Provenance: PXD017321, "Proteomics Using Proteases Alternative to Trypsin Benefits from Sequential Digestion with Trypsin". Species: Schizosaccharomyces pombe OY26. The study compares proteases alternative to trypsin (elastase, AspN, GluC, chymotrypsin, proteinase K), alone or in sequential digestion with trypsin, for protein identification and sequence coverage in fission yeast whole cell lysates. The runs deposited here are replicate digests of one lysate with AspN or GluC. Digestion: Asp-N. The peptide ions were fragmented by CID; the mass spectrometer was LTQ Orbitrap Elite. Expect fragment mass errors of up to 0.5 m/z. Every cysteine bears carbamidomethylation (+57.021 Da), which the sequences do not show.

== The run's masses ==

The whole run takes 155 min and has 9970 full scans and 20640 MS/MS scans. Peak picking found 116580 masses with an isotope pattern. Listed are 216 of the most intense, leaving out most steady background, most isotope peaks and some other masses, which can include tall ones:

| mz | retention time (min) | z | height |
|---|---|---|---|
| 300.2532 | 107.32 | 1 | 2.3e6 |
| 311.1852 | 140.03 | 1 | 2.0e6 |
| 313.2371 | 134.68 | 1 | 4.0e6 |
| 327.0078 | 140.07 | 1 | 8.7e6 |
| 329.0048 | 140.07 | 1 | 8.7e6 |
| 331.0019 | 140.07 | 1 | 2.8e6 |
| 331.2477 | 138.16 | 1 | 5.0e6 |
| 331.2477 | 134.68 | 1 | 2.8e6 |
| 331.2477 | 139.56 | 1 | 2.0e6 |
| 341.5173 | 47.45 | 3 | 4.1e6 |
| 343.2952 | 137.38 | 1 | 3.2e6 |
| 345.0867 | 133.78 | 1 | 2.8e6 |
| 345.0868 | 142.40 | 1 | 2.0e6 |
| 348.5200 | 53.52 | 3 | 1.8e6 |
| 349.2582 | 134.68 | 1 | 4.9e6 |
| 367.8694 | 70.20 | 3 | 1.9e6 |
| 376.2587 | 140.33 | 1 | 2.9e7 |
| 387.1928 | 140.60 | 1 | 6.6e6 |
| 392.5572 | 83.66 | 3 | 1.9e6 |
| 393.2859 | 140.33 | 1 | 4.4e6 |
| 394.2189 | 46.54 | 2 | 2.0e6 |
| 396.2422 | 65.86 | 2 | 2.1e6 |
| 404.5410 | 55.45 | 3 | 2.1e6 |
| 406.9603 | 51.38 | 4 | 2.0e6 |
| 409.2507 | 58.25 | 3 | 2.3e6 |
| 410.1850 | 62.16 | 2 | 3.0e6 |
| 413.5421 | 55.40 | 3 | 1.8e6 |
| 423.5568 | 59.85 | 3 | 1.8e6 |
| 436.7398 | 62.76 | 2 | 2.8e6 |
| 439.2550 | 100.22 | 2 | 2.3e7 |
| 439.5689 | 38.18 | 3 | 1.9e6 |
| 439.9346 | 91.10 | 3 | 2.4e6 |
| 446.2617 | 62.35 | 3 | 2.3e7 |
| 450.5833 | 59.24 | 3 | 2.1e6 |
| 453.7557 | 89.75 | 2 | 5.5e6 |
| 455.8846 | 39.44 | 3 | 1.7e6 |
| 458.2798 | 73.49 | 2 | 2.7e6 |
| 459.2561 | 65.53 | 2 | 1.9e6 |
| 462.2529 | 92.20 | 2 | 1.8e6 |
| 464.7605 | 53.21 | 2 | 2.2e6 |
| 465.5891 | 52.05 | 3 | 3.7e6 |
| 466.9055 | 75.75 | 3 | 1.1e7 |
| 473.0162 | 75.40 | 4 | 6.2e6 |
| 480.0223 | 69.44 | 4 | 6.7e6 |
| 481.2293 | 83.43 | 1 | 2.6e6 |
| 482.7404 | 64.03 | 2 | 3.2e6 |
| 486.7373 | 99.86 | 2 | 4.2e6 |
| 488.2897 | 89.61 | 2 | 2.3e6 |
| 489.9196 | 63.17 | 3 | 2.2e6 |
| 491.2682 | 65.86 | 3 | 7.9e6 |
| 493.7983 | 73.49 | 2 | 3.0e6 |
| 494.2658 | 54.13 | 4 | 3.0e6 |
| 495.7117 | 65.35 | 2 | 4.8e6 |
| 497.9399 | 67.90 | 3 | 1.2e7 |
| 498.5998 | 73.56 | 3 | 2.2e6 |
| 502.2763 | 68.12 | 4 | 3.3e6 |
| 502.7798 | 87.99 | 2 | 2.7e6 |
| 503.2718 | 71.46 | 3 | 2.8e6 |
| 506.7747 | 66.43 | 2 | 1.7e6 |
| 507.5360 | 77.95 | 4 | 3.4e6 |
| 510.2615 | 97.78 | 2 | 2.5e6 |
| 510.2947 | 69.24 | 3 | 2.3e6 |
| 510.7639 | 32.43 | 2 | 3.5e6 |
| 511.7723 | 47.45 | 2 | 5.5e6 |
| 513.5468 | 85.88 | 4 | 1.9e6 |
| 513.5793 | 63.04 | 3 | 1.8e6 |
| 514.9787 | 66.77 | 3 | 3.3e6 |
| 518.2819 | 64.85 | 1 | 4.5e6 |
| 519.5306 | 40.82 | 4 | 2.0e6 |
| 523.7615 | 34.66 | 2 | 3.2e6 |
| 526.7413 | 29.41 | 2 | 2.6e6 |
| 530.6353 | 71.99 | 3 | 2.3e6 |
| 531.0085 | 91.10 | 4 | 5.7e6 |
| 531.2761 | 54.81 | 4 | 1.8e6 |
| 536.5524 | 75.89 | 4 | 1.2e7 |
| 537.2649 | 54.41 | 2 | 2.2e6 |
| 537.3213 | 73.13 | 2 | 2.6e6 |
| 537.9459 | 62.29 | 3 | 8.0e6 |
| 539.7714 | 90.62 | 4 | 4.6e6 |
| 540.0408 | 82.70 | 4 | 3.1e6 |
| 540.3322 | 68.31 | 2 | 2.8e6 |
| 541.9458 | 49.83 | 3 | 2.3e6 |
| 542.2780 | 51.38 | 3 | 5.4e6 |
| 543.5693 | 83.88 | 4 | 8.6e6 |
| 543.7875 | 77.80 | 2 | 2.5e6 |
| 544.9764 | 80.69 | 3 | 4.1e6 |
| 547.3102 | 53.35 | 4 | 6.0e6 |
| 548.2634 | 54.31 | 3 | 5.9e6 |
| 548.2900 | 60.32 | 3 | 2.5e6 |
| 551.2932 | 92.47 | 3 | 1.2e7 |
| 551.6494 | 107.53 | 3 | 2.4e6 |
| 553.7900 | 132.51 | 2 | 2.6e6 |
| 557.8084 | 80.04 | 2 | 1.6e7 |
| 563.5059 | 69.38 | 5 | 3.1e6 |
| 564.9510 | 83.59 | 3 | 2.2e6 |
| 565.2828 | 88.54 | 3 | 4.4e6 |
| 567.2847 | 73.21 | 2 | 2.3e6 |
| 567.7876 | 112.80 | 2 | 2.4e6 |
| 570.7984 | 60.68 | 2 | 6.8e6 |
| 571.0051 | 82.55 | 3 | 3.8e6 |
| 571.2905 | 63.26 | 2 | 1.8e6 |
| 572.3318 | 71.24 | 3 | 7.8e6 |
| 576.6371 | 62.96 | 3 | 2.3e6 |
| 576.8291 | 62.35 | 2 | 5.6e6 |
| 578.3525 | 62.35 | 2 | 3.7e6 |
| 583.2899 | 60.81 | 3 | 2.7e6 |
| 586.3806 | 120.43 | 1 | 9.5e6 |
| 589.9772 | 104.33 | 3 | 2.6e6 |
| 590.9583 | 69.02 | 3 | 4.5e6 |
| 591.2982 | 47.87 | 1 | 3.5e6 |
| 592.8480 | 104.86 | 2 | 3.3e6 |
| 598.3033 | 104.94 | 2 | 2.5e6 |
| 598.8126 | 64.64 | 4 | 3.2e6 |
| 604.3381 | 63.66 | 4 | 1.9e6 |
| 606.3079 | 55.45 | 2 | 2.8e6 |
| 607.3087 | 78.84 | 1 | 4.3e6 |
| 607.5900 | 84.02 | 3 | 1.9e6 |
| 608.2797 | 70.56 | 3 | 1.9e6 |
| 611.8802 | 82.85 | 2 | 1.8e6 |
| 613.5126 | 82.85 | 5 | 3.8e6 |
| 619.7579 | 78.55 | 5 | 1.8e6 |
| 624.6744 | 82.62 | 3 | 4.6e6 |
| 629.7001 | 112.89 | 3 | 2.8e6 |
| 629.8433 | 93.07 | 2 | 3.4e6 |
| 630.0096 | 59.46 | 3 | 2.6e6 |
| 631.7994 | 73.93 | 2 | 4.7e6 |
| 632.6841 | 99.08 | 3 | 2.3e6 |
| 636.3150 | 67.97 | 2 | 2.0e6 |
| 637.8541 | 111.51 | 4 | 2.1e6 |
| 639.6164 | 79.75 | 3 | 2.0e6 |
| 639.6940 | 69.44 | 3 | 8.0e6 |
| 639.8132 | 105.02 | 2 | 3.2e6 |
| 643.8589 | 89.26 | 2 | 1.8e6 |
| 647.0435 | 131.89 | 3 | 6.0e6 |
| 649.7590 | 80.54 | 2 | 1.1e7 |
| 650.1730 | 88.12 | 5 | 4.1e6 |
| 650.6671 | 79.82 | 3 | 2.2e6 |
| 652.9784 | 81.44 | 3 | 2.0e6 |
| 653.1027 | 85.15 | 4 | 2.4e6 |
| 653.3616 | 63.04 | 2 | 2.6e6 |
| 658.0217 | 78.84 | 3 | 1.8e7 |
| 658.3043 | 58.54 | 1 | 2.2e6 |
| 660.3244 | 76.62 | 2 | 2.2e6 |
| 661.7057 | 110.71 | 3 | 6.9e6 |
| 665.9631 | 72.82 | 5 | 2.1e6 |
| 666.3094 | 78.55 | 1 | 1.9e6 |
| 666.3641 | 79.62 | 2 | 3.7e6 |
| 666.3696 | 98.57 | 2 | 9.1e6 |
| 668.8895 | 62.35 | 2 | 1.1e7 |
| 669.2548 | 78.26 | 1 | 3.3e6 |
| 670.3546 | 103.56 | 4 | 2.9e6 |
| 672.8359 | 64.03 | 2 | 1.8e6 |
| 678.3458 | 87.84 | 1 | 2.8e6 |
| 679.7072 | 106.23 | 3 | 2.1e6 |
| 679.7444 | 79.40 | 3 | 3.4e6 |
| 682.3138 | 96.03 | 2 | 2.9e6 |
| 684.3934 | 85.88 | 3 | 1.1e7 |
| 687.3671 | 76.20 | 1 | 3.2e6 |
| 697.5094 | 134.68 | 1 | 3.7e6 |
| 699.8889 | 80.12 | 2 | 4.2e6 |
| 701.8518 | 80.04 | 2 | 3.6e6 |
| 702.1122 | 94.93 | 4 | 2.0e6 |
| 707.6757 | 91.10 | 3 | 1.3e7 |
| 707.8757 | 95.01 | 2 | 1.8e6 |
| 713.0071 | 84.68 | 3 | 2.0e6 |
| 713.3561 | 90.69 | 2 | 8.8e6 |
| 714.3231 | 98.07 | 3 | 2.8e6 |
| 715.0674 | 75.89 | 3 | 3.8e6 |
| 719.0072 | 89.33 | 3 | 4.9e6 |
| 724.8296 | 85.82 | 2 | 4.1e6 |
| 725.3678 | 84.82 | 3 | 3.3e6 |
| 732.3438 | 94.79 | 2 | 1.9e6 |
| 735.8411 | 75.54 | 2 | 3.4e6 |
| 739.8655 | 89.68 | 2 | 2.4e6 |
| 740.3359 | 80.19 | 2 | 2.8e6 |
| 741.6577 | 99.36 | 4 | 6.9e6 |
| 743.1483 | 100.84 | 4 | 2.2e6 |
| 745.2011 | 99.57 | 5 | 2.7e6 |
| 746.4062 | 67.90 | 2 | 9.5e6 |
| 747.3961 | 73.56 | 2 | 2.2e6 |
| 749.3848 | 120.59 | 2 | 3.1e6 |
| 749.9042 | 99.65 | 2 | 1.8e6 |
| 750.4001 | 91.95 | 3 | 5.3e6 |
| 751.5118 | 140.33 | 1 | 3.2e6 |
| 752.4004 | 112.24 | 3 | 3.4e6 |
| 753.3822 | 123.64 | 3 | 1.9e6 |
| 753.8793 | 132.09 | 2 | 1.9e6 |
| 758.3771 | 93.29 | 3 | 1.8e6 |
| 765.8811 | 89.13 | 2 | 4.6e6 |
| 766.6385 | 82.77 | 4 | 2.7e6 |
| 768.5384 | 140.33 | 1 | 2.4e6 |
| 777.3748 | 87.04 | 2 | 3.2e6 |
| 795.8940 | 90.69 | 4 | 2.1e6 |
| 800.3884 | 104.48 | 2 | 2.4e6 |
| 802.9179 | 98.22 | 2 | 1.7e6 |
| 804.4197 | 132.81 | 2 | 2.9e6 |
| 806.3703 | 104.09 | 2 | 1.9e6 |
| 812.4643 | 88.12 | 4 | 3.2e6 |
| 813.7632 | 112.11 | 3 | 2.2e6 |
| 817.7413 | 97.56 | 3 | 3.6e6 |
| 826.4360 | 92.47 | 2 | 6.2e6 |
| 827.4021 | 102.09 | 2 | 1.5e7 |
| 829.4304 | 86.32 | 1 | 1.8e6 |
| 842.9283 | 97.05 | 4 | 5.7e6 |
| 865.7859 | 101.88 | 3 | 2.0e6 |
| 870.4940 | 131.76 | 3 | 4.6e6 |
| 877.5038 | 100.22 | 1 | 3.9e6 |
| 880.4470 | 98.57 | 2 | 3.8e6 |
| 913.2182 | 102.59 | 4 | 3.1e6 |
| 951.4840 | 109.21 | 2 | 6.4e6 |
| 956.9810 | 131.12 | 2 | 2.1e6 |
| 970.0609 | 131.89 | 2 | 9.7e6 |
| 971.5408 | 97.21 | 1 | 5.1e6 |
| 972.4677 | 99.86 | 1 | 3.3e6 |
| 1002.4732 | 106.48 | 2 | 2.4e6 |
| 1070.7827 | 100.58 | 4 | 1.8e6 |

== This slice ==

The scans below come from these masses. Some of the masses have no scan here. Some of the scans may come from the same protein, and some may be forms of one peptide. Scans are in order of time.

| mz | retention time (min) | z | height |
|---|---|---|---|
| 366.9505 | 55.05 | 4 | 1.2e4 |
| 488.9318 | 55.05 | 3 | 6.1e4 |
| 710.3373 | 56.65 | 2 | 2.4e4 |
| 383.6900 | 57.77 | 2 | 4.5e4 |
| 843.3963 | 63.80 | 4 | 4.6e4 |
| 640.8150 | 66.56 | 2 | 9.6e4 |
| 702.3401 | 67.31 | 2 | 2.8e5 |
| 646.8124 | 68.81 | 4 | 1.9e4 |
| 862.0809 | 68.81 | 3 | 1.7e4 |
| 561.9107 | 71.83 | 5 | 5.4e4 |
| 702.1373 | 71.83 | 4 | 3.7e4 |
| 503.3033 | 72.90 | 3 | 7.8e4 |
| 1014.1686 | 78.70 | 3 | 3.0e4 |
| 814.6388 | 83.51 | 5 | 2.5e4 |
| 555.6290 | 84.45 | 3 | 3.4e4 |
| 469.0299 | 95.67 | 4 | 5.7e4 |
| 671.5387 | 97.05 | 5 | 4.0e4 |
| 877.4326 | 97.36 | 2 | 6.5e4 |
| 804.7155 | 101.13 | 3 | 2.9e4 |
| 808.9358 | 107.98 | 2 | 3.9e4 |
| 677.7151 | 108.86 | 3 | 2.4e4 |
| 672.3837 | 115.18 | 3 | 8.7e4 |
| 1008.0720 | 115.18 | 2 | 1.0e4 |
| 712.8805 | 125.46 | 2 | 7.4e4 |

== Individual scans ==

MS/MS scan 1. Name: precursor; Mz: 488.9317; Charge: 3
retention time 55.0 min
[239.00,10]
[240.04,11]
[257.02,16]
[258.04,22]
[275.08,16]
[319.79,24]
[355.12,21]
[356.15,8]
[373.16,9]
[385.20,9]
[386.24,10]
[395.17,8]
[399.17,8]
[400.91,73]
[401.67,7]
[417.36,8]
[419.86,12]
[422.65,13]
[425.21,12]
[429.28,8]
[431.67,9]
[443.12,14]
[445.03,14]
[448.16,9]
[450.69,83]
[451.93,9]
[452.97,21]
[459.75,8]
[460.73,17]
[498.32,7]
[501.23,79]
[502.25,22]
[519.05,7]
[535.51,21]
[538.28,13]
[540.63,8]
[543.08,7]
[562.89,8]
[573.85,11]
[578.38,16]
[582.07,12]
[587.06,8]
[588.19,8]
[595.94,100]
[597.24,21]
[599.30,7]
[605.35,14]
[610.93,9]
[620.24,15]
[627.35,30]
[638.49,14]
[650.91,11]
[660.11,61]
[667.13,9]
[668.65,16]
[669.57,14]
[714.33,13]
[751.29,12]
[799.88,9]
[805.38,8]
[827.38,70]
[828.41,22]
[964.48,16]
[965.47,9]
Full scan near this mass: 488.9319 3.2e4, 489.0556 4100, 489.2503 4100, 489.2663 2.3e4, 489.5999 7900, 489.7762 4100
Interpreted peaks:
275.08,y2
319.79,y5 2+
385.20,b3
419.86,y7 2+
450.69,y11 3+
498.32,b4
501.23,y4
502.25,y4 M+1
540.63,y9 2+
595.94,b10 2+
597.24,y10 2+
599.30,a5
620.24,y5-H2O
627.35,b5
650.91,b11-H2O 2+
660.11,b11 2+
714.33,b6
751.29,y6
827.38,b7
828.41,b7 M+1
964.48,b8
965.47,b8 M+1
Proposed peptides:
  DRLLESLHPEQK (very high, 99%)

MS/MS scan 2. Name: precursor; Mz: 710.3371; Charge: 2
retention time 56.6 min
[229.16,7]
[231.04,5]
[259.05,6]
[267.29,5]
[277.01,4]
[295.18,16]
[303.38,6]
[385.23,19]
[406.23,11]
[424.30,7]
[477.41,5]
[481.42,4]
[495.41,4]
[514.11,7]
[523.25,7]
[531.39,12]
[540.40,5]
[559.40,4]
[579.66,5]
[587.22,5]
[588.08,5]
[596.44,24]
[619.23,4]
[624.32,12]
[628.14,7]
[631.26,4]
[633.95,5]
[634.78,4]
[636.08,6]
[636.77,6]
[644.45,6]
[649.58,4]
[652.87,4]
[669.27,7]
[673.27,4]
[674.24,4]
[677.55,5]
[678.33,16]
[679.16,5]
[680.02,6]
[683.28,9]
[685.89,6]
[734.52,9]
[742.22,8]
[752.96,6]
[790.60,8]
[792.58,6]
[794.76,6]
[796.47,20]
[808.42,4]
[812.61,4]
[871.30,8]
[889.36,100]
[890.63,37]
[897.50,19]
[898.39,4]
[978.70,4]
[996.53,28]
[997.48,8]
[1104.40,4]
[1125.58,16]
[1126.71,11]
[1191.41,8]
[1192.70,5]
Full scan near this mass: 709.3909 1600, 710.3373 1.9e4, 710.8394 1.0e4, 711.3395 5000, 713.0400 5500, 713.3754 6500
Interpreted peaks:
229.16,b2
295.18,y2
385.23,b4-H2O
406.23,y3-H2O
424.30,y3
523.25,y4
531.39,b5
596.44,y11 2+
624.32,y5
652.87,y12 2+
796.47,b8
889.36,y8
897.50,b9
898.39,b9 M+1
996.53,b10
997.48,b10 M+1
1125.58,b11
1126.71,b11 M+1
1191.41,y11
Proposed peptides:
  DISSKPPATVEM[Oxidation]E (very high, 99%)

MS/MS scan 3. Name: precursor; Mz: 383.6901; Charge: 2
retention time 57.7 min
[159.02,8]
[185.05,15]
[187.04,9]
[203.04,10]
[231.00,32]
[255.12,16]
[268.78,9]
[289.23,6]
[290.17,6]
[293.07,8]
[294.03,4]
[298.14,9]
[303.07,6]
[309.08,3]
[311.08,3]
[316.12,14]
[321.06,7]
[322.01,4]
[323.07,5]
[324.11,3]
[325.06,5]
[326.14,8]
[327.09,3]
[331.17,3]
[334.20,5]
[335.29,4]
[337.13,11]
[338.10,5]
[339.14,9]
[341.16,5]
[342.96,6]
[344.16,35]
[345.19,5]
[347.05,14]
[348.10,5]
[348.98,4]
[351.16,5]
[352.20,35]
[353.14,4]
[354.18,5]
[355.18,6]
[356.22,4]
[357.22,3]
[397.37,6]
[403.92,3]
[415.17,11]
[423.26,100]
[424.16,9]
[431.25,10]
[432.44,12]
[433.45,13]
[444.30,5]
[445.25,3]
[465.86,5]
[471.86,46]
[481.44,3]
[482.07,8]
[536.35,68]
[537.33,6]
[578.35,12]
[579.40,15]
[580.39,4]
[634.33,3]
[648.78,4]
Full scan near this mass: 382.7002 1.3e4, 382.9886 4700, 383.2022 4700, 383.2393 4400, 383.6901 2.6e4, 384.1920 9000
Interpreted peaks:
203.04,a2
231.00,b2
255.12,y2
268.78,y5 2+
316.12,a3
326.14,b3-H2O
334.20,y3-H2O
344.16,b3
352.20,y3
353.14,y3 M+1
415.17,b4
423.26,y4
424.16,y4 M+1
536.35,y5
537.33,y5 M+1
Proposed peptides:
  DDIAPHV (very high, 99%)

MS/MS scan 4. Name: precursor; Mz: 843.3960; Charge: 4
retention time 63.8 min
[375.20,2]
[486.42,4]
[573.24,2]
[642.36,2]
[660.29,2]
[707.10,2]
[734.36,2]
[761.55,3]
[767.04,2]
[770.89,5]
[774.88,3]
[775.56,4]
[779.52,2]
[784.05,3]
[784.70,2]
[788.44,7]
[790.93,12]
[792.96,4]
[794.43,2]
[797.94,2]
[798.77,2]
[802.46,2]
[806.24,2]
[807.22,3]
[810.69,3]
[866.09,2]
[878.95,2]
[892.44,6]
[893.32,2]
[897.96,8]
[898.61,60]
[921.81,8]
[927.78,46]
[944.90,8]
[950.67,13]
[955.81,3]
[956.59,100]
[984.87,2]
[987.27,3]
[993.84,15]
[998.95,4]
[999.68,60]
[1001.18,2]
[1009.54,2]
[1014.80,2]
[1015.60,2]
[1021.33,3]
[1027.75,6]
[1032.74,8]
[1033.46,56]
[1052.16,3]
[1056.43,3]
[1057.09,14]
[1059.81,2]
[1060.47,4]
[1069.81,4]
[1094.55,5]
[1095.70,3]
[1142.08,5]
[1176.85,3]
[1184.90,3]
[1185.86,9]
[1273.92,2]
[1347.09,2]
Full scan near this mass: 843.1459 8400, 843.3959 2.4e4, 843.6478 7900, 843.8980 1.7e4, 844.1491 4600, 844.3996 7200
Interpreted peaks:
375.20,b4
573.24,b6-H2O
660.29,b7-H2O
775.56,b8
898.61,y8
956.59,y28 3+
1009.54,y20 2+
1094.55,y10
1095.70,y10 M+1
Proposed peptides:
  DSATESSPLLSYTGNHNGAGTSKPVNNHGSIEQ isolated at M+1 (high, 85%)

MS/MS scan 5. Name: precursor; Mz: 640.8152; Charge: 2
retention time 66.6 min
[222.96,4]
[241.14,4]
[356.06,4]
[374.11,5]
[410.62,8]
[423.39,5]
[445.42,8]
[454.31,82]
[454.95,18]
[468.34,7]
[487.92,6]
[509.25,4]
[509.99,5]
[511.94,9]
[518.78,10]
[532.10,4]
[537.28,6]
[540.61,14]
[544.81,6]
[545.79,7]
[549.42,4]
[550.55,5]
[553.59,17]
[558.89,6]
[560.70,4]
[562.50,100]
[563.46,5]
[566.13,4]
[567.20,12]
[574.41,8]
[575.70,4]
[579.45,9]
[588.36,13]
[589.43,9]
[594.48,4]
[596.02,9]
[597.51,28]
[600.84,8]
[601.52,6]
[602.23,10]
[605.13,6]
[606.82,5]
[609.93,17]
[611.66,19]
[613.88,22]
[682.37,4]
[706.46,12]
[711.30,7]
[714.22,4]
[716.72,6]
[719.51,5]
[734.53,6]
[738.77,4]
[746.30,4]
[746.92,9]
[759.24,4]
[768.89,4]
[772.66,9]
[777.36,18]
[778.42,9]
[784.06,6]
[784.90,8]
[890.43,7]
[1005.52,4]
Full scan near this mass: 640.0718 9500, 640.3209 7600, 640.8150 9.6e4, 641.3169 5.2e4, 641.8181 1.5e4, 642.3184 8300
Interpreted peaks: none
Proposed peptides: unidentified

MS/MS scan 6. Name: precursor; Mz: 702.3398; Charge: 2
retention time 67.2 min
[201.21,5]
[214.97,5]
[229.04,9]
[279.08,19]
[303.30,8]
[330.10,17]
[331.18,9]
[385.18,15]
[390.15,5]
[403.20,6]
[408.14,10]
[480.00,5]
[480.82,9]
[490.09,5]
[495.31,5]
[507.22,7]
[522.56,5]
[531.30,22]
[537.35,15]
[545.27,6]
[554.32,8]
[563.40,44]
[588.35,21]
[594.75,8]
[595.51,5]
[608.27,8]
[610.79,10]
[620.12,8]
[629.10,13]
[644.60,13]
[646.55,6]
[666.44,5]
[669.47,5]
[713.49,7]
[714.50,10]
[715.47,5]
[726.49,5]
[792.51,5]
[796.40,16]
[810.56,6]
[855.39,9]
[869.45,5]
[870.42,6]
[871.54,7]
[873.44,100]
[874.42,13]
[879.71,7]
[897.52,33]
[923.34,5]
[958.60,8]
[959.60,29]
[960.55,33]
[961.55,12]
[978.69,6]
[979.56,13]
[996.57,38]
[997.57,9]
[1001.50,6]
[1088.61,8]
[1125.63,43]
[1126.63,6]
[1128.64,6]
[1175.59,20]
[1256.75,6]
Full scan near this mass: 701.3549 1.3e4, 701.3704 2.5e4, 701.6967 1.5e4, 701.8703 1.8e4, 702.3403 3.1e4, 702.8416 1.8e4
Relative to scan 2, the neutral mass is about 15.99 Da lighter. Recurring here: scan 2's b2, b5, b8, b9, b10 and b11. Shifted by that mass: that scan's y2 to 279.08, y3 to 408.14, y4 to 507.22, y5 to 608.27, y8 to 873.44.
Interpreted peaks:
201.21,a2
229.04,b2
279.08,y2
385.18,b4-H2O
390.15,y3-H2O
403.20,b4
408.14,y3
507.22,y4
531.30,b5
563.40,b11 2+
588.35,y11 2+
608.27,y5
629.10,b12 2+
796.40,b8
855.39,y8-H2O
869.45,a9
873.44,y8
874.42,y8 M+1
897.52,b9
978.69,b10-H2O
979.56,b10-NH3
996.57,b10
997.57,b10 M+1
1001.50,y9
1088.61,y10
1125.63,b11
1126.63,b11 M+1
1175.59,y11
1256.75,b12
Proposed peptides:
  DISSKPPATVEME (very high, 99%)

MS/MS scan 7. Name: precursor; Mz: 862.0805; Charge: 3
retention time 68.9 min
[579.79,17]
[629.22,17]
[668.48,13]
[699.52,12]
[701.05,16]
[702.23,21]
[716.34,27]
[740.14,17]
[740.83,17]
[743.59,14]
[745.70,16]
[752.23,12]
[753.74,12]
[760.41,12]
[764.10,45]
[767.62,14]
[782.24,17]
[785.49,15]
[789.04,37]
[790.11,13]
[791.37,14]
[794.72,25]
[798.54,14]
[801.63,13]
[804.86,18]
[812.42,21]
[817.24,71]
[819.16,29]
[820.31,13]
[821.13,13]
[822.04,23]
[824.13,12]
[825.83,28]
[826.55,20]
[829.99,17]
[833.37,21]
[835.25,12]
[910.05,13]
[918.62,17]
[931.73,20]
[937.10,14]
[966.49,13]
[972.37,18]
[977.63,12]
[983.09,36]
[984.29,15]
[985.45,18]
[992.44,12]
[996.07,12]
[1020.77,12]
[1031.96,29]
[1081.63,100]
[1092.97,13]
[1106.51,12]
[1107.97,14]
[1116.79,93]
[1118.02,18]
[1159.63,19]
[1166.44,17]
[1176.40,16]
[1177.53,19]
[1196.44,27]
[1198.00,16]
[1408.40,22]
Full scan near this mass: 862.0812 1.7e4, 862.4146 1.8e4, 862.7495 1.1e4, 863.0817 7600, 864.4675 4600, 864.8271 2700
Interpreted peaks:
977.63,b9
983.09,y19 2+
1116.79,b21 2+
Proposed peptides:
  DEVFKEAGTKAPEEGKTLMVACSS (very high, 99%)

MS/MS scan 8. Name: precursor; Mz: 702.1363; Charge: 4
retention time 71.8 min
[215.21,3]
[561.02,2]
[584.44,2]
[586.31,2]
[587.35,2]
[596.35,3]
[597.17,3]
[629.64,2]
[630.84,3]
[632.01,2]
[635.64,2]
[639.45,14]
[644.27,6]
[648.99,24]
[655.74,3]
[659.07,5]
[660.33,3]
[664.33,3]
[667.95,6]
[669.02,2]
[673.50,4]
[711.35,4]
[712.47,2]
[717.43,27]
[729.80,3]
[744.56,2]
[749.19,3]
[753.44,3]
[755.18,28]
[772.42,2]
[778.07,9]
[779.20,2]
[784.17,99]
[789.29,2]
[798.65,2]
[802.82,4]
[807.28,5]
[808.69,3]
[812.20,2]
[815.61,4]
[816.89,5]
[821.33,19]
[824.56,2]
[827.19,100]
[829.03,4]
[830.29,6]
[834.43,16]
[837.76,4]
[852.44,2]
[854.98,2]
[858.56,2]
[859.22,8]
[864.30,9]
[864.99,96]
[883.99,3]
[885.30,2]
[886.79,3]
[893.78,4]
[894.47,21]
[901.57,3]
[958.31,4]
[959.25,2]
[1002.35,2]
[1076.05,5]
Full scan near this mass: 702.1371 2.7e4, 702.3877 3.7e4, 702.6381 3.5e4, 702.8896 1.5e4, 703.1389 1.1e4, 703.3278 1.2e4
Interpreted peaks:
215.21,b2
586.31,y6
639.45,b6-H2O or y18 3+
717.43,y20 3+
744.56,b7
755.18,y21 3+
784.17,y22 3+
827.19,y23 3+
894.47,y17 2+
Proposed peptides:
  DVIESISFKGPSQTIKTHHNVGGLLK (very high, 99%)

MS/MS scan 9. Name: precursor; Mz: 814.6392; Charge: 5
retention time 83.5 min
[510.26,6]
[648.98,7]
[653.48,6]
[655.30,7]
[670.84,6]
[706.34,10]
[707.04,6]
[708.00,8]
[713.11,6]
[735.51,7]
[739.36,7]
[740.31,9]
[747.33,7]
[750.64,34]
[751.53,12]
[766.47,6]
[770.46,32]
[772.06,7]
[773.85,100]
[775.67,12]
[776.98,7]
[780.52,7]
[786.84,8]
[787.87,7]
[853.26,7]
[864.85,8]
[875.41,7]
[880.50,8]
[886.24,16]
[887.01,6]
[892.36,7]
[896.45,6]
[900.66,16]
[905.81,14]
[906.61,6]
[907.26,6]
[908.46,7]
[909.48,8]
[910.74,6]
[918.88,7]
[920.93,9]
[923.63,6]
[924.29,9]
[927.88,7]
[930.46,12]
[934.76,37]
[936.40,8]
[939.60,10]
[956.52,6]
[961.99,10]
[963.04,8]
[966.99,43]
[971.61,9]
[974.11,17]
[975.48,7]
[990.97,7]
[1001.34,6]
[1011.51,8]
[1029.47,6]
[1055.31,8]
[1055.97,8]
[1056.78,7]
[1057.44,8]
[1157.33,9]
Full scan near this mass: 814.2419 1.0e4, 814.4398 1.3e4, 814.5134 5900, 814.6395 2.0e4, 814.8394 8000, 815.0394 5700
Interpreted peaks: none
Proposed peptides: unassigned

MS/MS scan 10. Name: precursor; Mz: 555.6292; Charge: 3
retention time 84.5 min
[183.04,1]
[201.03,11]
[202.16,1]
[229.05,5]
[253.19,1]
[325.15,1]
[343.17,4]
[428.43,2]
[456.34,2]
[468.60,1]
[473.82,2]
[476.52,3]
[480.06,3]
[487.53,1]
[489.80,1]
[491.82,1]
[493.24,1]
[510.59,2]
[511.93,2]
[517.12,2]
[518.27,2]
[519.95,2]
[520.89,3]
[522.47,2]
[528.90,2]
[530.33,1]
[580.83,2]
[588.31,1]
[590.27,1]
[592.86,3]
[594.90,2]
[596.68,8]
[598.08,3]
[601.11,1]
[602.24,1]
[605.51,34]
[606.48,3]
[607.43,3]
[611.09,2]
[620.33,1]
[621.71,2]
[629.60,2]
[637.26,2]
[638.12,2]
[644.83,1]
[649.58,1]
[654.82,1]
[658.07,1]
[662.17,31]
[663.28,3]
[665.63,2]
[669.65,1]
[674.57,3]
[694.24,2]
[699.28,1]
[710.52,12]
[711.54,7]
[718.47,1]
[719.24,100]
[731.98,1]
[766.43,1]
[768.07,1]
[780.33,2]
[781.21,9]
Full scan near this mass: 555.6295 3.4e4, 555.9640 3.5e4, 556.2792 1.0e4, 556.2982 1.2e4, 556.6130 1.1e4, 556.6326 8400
Interpreted peaks:
201.03,a2
229.05,b2
343.17,b3
456.34,b4
476.52,y8 2+
605.51,y10 2+
662.17,y11 2+
719.24,y12 2+
Proposed peptides:
  DLNIEETVLKEKYA (very high, 99%)

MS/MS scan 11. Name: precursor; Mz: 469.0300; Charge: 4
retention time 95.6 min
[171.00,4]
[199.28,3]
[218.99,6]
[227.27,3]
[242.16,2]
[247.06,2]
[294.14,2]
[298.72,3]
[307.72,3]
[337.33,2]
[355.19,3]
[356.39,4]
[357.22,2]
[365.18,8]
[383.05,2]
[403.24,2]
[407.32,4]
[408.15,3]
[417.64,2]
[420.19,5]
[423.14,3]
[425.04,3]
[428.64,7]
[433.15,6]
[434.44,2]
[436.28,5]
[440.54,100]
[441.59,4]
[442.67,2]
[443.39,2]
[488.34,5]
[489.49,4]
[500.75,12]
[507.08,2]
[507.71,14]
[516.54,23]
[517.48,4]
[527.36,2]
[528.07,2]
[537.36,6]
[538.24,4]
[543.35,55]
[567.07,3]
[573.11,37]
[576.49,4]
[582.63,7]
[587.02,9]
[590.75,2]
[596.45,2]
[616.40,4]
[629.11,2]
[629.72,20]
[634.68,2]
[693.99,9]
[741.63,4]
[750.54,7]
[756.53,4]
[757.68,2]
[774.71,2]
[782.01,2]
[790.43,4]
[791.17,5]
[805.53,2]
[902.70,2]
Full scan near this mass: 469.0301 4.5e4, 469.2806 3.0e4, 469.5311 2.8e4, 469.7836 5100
Interpreted peaks:
247.06,b2
294.14,y2
407.32,y3
488.34,b4
500.75,y12 3+
507.71,y8-H2O 2+ or y8-NH3 2+
516.54,y8 2+
543.35,y13 3+
573.11,y9 2+
587.02,y14 3+
616.40,b5
629.72,y10 2+
805.53,y6
902.70,y7
Proposed peptides:
  DMKLKLIEPLRELFK (very high, 99%)

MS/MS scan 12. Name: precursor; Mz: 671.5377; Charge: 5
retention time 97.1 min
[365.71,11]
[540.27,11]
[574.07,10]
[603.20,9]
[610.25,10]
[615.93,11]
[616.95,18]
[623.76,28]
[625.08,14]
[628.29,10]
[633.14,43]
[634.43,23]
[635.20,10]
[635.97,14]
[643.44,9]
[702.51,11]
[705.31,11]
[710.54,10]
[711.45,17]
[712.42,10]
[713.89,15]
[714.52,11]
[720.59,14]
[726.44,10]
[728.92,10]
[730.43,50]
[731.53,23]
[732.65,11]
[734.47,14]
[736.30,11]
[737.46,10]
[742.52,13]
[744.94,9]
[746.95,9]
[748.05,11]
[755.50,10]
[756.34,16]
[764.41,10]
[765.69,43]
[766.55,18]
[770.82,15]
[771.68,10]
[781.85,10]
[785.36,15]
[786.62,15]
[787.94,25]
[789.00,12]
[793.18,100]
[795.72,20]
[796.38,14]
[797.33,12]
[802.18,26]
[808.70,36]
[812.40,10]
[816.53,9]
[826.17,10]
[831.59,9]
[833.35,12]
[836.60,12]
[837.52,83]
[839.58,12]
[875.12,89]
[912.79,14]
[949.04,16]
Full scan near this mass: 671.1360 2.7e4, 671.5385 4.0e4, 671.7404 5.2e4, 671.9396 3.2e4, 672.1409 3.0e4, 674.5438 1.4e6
Interpreted peaks: none
Proposed peptides: no peptide assigned

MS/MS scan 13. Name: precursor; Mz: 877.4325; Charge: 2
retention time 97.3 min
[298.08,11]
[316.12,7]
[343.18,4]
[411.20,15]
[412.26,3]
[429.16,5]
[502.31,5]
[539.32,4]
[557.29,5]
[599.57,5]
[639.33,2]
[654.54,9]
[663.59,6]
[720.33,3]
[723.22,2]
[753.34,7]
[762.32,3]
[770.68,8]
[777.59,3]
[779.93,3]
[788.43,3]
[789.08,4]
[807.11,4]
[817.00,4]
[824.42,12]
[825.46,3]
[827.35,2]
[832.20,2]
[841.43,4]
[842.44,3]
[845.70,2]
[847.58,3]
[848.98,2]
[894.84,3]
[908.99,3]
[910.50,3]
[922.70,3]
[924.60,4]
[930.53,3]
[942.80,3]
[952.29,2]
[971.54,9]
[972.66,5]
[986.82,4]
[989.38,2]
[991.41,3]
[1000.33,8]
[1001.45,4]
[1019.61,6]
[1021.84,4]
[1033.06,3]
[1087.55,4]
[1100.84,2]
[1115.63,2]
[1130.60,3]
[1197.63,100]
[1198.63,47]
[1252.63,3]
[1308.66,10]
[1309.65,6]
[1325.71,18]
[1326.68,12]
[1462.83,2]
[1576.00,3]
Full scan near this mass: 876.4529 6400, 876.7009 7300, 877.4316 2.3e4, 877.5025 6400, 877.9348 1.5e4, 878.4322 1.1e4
Interpreted peaks:
298.08,b3-H2O
316.12,b3
411.20,b4-H2O
429.16,b4
502.31,y4
539.32,b5-H2O
557.29,b5
639.33,y5
654.54,y11-H2O 2+ or b6
753.34,y6
824.42,y7
825.46,y7 M+1
930.53,b8
971.54,y8
972.66,y8 M+1
1087.55,a10
1115.63,b10
1197.63,y10
1198.63,y10 M+1
1252.63,b11
1308.66,y11-NH3
1309.65,y11-NH3 M+1
1325.71,y11
1326.68,y11 M+1
1462.83,b13
Proposed peptides:
  DVTIQPEFANHPLLC (very high, 99%)

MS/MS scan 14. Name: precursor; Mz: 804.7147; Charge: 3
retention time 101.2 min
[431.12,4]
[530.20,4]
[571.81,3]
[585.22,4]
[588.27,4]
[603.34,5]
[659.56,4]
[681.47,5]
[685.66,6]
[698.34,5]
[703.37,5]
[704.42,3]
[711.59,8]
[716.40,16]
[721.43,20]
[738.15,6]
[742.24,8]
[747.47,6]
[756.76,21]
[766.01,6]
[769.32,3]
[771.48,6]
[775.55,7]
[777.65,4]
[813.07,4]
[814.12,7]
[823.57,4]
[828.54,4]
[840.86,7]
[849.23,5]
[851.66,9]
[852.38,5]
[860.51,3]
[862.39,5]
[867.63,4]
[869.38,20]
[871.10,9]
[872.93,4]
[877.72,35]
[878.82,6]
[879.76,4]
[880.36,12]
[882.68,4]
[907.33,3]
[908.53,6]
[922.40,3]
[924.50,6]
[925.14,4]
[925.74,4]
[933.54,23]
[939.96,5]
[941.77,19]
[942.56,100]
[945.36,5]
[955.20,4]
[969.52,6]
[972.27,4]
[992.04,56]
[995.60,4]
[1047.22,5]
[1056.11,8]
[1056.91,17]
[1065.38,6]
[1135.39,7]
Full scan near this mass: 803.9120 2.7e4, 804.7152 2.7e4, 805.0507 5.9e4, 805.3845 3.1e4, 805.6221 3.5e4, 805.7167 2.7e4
Interpreted peaks:
431.12,b4
530.20,b5
703.37,y6
756.76,y13 2+
877.72,y15 2+
941.77,y16 2+
972.27,b9
995.60,y8
1056.11,y18 2+
Proposed peptides:
  DGEEVEQNAANLFYESLKERA (very high, 99%)

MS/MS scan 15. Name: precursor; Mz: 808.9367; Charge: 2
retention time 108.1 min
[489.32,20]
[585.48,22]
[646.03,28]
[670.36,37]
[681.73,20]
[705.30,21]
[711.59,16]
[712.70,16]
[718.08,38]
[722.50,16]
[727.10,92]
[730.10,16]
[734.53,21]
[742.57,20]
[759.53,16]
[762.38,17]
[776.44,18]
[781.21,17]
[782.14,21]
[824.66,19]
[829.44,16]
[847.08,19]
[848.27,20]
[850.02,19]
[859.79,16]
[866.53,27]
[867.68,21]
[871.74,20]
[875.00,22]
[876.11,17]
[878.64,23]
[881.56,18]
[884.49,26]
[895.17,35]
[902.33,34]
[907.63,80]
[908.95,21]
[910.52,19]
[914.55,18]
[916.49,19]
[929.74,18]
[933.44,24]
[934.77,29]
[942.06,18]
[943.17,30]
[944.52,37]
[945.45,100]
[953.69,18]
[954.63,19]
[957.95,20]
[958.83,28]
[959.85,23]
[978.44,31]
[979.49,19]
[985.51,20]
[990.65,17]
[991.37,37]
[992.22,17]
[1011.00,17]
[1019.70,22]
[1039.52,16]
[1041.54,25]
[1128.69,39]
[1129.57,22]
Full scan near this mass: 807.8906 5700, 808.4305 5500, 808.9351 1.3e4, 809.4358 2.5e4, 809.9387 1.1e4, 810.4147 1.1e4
Interpreted peaks: none
Proposed peptides: no confident match

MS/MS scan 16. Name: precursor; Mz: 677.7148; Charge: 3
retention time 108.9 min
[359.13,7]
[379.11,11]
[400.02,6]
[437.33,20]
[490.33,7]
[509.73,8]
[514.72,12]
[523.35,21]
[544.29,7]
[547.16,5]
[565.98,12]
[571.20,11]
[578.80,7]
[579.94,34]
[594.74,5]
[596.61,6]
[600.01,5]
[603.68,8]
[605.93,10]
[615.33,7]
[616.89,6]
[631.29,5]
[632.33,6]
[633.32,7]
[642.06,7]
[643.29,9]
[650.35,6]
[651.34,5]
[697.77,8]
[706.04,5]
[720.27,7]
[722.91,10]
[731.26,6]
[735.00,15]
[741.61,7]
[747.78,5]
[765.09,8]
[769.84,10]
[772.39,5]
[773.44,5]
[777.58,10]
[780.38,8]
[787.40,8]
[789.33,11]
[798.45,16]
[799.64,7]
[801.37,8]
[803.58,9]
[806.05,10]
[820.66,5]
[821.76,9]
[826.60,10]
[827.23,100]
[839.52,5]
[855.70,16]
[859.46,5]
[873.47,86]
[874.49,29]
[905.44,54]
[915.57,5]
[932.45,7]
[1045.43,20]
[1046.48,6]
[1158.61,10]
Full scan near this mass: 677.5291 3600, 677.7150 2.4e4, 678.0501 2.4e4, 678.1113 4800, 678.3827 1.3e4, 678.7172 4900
Interpreted peaks:
379.11,y4
437.33,y9 2+
514.72,b10-NH3 2+ or b10-H2O 2+
523.35,b10 2+
544.29,a5
579.94,b11 2+
615.33,a6
643.29,b6
772.39,b7-H2O
773.44,b7-NH3
777.58,b15 2+
827.23,b16 2+
855.70,b17 2+
873.47,y9
874.49,y9 M+1
905.44,b18 2+
932.45,b9
1045.43,b10
1046.48,b10 M+1
1158.61,b11
Proposed peptides:
  DKISQAFAALLPVKAVGVM[Oxidation]G (high, 90%)

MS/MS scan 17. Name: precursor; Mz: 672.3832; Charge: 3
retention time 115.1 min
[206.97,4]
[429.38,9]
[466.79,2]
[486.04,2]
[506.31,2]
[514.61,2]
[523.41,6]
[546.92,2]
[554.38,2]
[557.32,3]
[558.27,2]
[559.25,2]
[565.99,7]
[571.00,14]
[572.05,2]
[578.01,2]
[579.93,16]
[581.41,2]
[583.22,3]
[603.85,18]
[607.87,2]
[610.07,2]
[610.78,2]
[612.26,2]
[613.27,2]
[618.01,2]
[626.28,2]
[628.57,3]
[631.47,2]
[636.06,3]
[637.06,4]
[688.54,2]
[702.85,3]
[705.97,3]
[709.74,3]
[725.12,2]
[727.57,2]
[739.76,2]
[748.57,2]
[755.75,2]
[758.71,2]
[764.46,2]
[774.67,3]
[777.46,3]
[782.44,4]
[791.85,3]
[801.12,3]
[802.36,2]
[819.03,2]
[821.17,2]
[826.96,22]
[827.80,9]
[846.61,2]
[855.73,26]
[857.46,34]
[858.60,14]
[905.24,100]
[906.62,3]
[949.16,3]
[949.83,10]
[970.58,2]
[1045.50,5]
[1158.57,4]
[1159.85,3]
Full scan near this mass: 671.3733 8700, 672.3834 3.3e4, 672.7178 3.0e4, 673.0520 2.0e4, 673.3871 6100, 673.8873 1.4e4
Against scan 16, the neutral mass is about 15.99 Da lighter. Shared peaks include that scan's b10, b10 2+, b11, b11 2+, b16 2+, b17 2+ and b18 2+. Shifted by that mass, divided by the ion's charge: that scan's y9 to 857.46, y9 2+ to 429.38.
Interpreted peaks:
206.97,y2
429.38,y9 2+
486.04,y10 2+
523.41,b10 2+
571.00,b11-H2O 2+ or b17 3+
579.93,b11 2+
603.85,b18 3+
826.96,b16 2+
855.73,b17 2+
857.46,y9
858.60,y9 M+1
905.24,b18 2+
1045.50,b10
1158.57,b11
Proposed peptides:
  DKISQAFAALLPVKAVGVMG (very high, 99%)

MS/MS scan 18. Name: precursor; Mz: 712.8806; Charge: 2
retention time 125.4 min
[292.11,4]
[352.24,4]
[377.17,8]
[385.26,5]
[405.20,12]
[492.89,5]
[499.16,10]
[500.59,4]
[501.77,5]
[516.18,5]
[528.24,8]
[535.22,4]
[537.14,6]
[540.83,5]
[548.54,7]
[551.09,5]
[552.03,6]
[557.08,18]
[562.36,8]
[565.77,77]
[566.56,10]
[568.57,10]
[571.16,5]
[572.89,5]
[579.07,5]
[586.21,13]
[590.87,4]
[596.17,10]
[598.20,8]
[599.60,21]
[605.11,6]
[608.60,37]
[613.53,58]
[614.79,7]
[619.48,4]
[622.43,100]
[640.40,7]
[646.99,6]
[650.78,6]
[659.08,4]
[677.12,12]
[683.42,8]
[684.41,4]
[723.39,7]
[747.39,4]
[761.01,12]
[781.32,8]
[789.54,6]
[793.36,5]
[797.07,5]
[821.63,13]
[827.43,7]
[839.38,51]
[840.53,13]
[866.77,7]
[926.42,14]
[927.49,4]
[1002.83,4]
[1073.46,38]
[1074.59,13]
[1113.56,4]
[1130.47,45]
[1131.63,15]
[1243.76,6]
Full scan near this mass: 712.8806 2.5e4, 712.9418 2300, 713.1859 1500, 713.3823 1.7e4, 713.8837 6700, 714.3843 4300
Interpreted peaks:
352.24,y3
385.26,b3
499.16,y4 or b4
565.77,b10 2+
586.21,y5
598.20,b5
622.43,b11 2+
683.42,a6
827.43,y7
839.38,b7
840.53,b7 M+1
926.42,y8 or b8
1073.46,b9
1074.59,b9 M+1
1113.56,b10-NH3
1130.47,b10
1131.63,b10 M+1
Proposed peptides:
  DIRNVLQSFGIY (very high, 98%)

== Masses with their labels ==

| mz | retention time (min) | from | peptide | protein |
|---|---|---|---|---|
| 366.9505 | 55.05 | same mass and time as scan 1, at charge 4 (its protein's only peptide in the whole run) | DRLLESLHPEQK | ucp8 (rests on one peptide) |
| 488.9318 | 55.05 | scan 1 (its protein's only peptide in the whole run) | DRLLESLHPEQK | ucp8 (rests on one peptide) |
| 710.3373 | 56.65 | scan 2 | DISSKPPATVEM[Oxidation]E | gua2 |
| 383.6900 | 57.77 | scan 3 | DDIAPHV | gua2 |
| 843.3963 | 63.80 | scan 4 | DSATESSPLLSYTGNHNGAGTSKPVNNHGSIEQ isolated at M+1 | zhf1 |
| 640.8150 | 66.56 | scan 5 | unlabelled | - |
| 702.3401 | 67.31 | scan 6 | DISSKPPATVEME | gua2 |
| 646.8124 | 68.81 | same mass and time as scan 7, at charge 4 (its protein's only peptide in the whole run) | DEVFKEAGTKAPEEGKTLMVACSS | atp3 (rests on one peptide) |
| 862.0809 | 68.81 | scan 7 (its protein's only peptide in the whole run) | DEVFKEAGTKAPEEGKTLMVACSS | atp3 (rests on one peptide) |
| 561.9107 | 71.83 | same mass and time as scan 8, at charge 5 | DVIESISFKGPSQTIKTHHNVGGLLK | gua2 |
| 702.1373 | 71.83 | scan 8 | DVIESISFKGPSQTIKTHHNVGGLLK | gua2 |
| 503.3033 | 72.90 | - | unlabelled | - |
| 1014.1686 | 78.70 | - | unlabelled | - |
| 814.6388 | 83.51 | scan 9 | unlabelled | - |
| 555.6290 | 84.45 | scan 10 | DLNIEETVLKEKYA | pob3 |
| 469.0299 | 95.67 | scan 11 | DMKLKLIEPLRELFK | gua2 |
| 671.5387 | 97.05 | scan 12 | unlabelled | - |
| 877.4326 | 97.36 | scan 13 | DVTIQPEFANHPLLC | zhf1 |
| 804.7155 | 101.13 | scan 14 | DGEEVEQNAANLFYESLKERA | pob3 |
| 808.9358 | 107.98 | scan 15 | unlabelled | - |
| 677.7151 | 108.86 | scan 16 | DKISQAFAALLPVKAVGVM[Oxidation]G | gua2 |
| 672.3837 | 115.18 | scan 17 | DKISQAFAALLPVKAVGVMG | gua2 |
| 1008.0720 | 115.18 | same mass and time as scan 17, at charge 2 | DKISQAFAALLPVKAVGVMG | gua2 |
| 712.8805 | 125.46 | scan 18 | DIRNVLQSFGIY | zhf1 |

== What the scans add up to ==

- Scans 2, 3, 6, 8, 11, 16 and 17: 5 peptides of GMP synthase [glutamine-hydrolyzing] (gua2, Q9P772). These scans cover residues 75-81, 354-394, 455-474 and 527-539 of its 539 residues.
- Scans 4, 13 and 18: 3 peptides of Zinc homeostasis factor 1 (zhf1, O13918). These scans cover residues 185-217 and 355-381 of its 387 residues.
- Scans 10 and 14: 2 peptides of FACT complex subunit pob3 (pob3, O94529). These scans cover residues 184-204 and 301-314 of its 512 residues.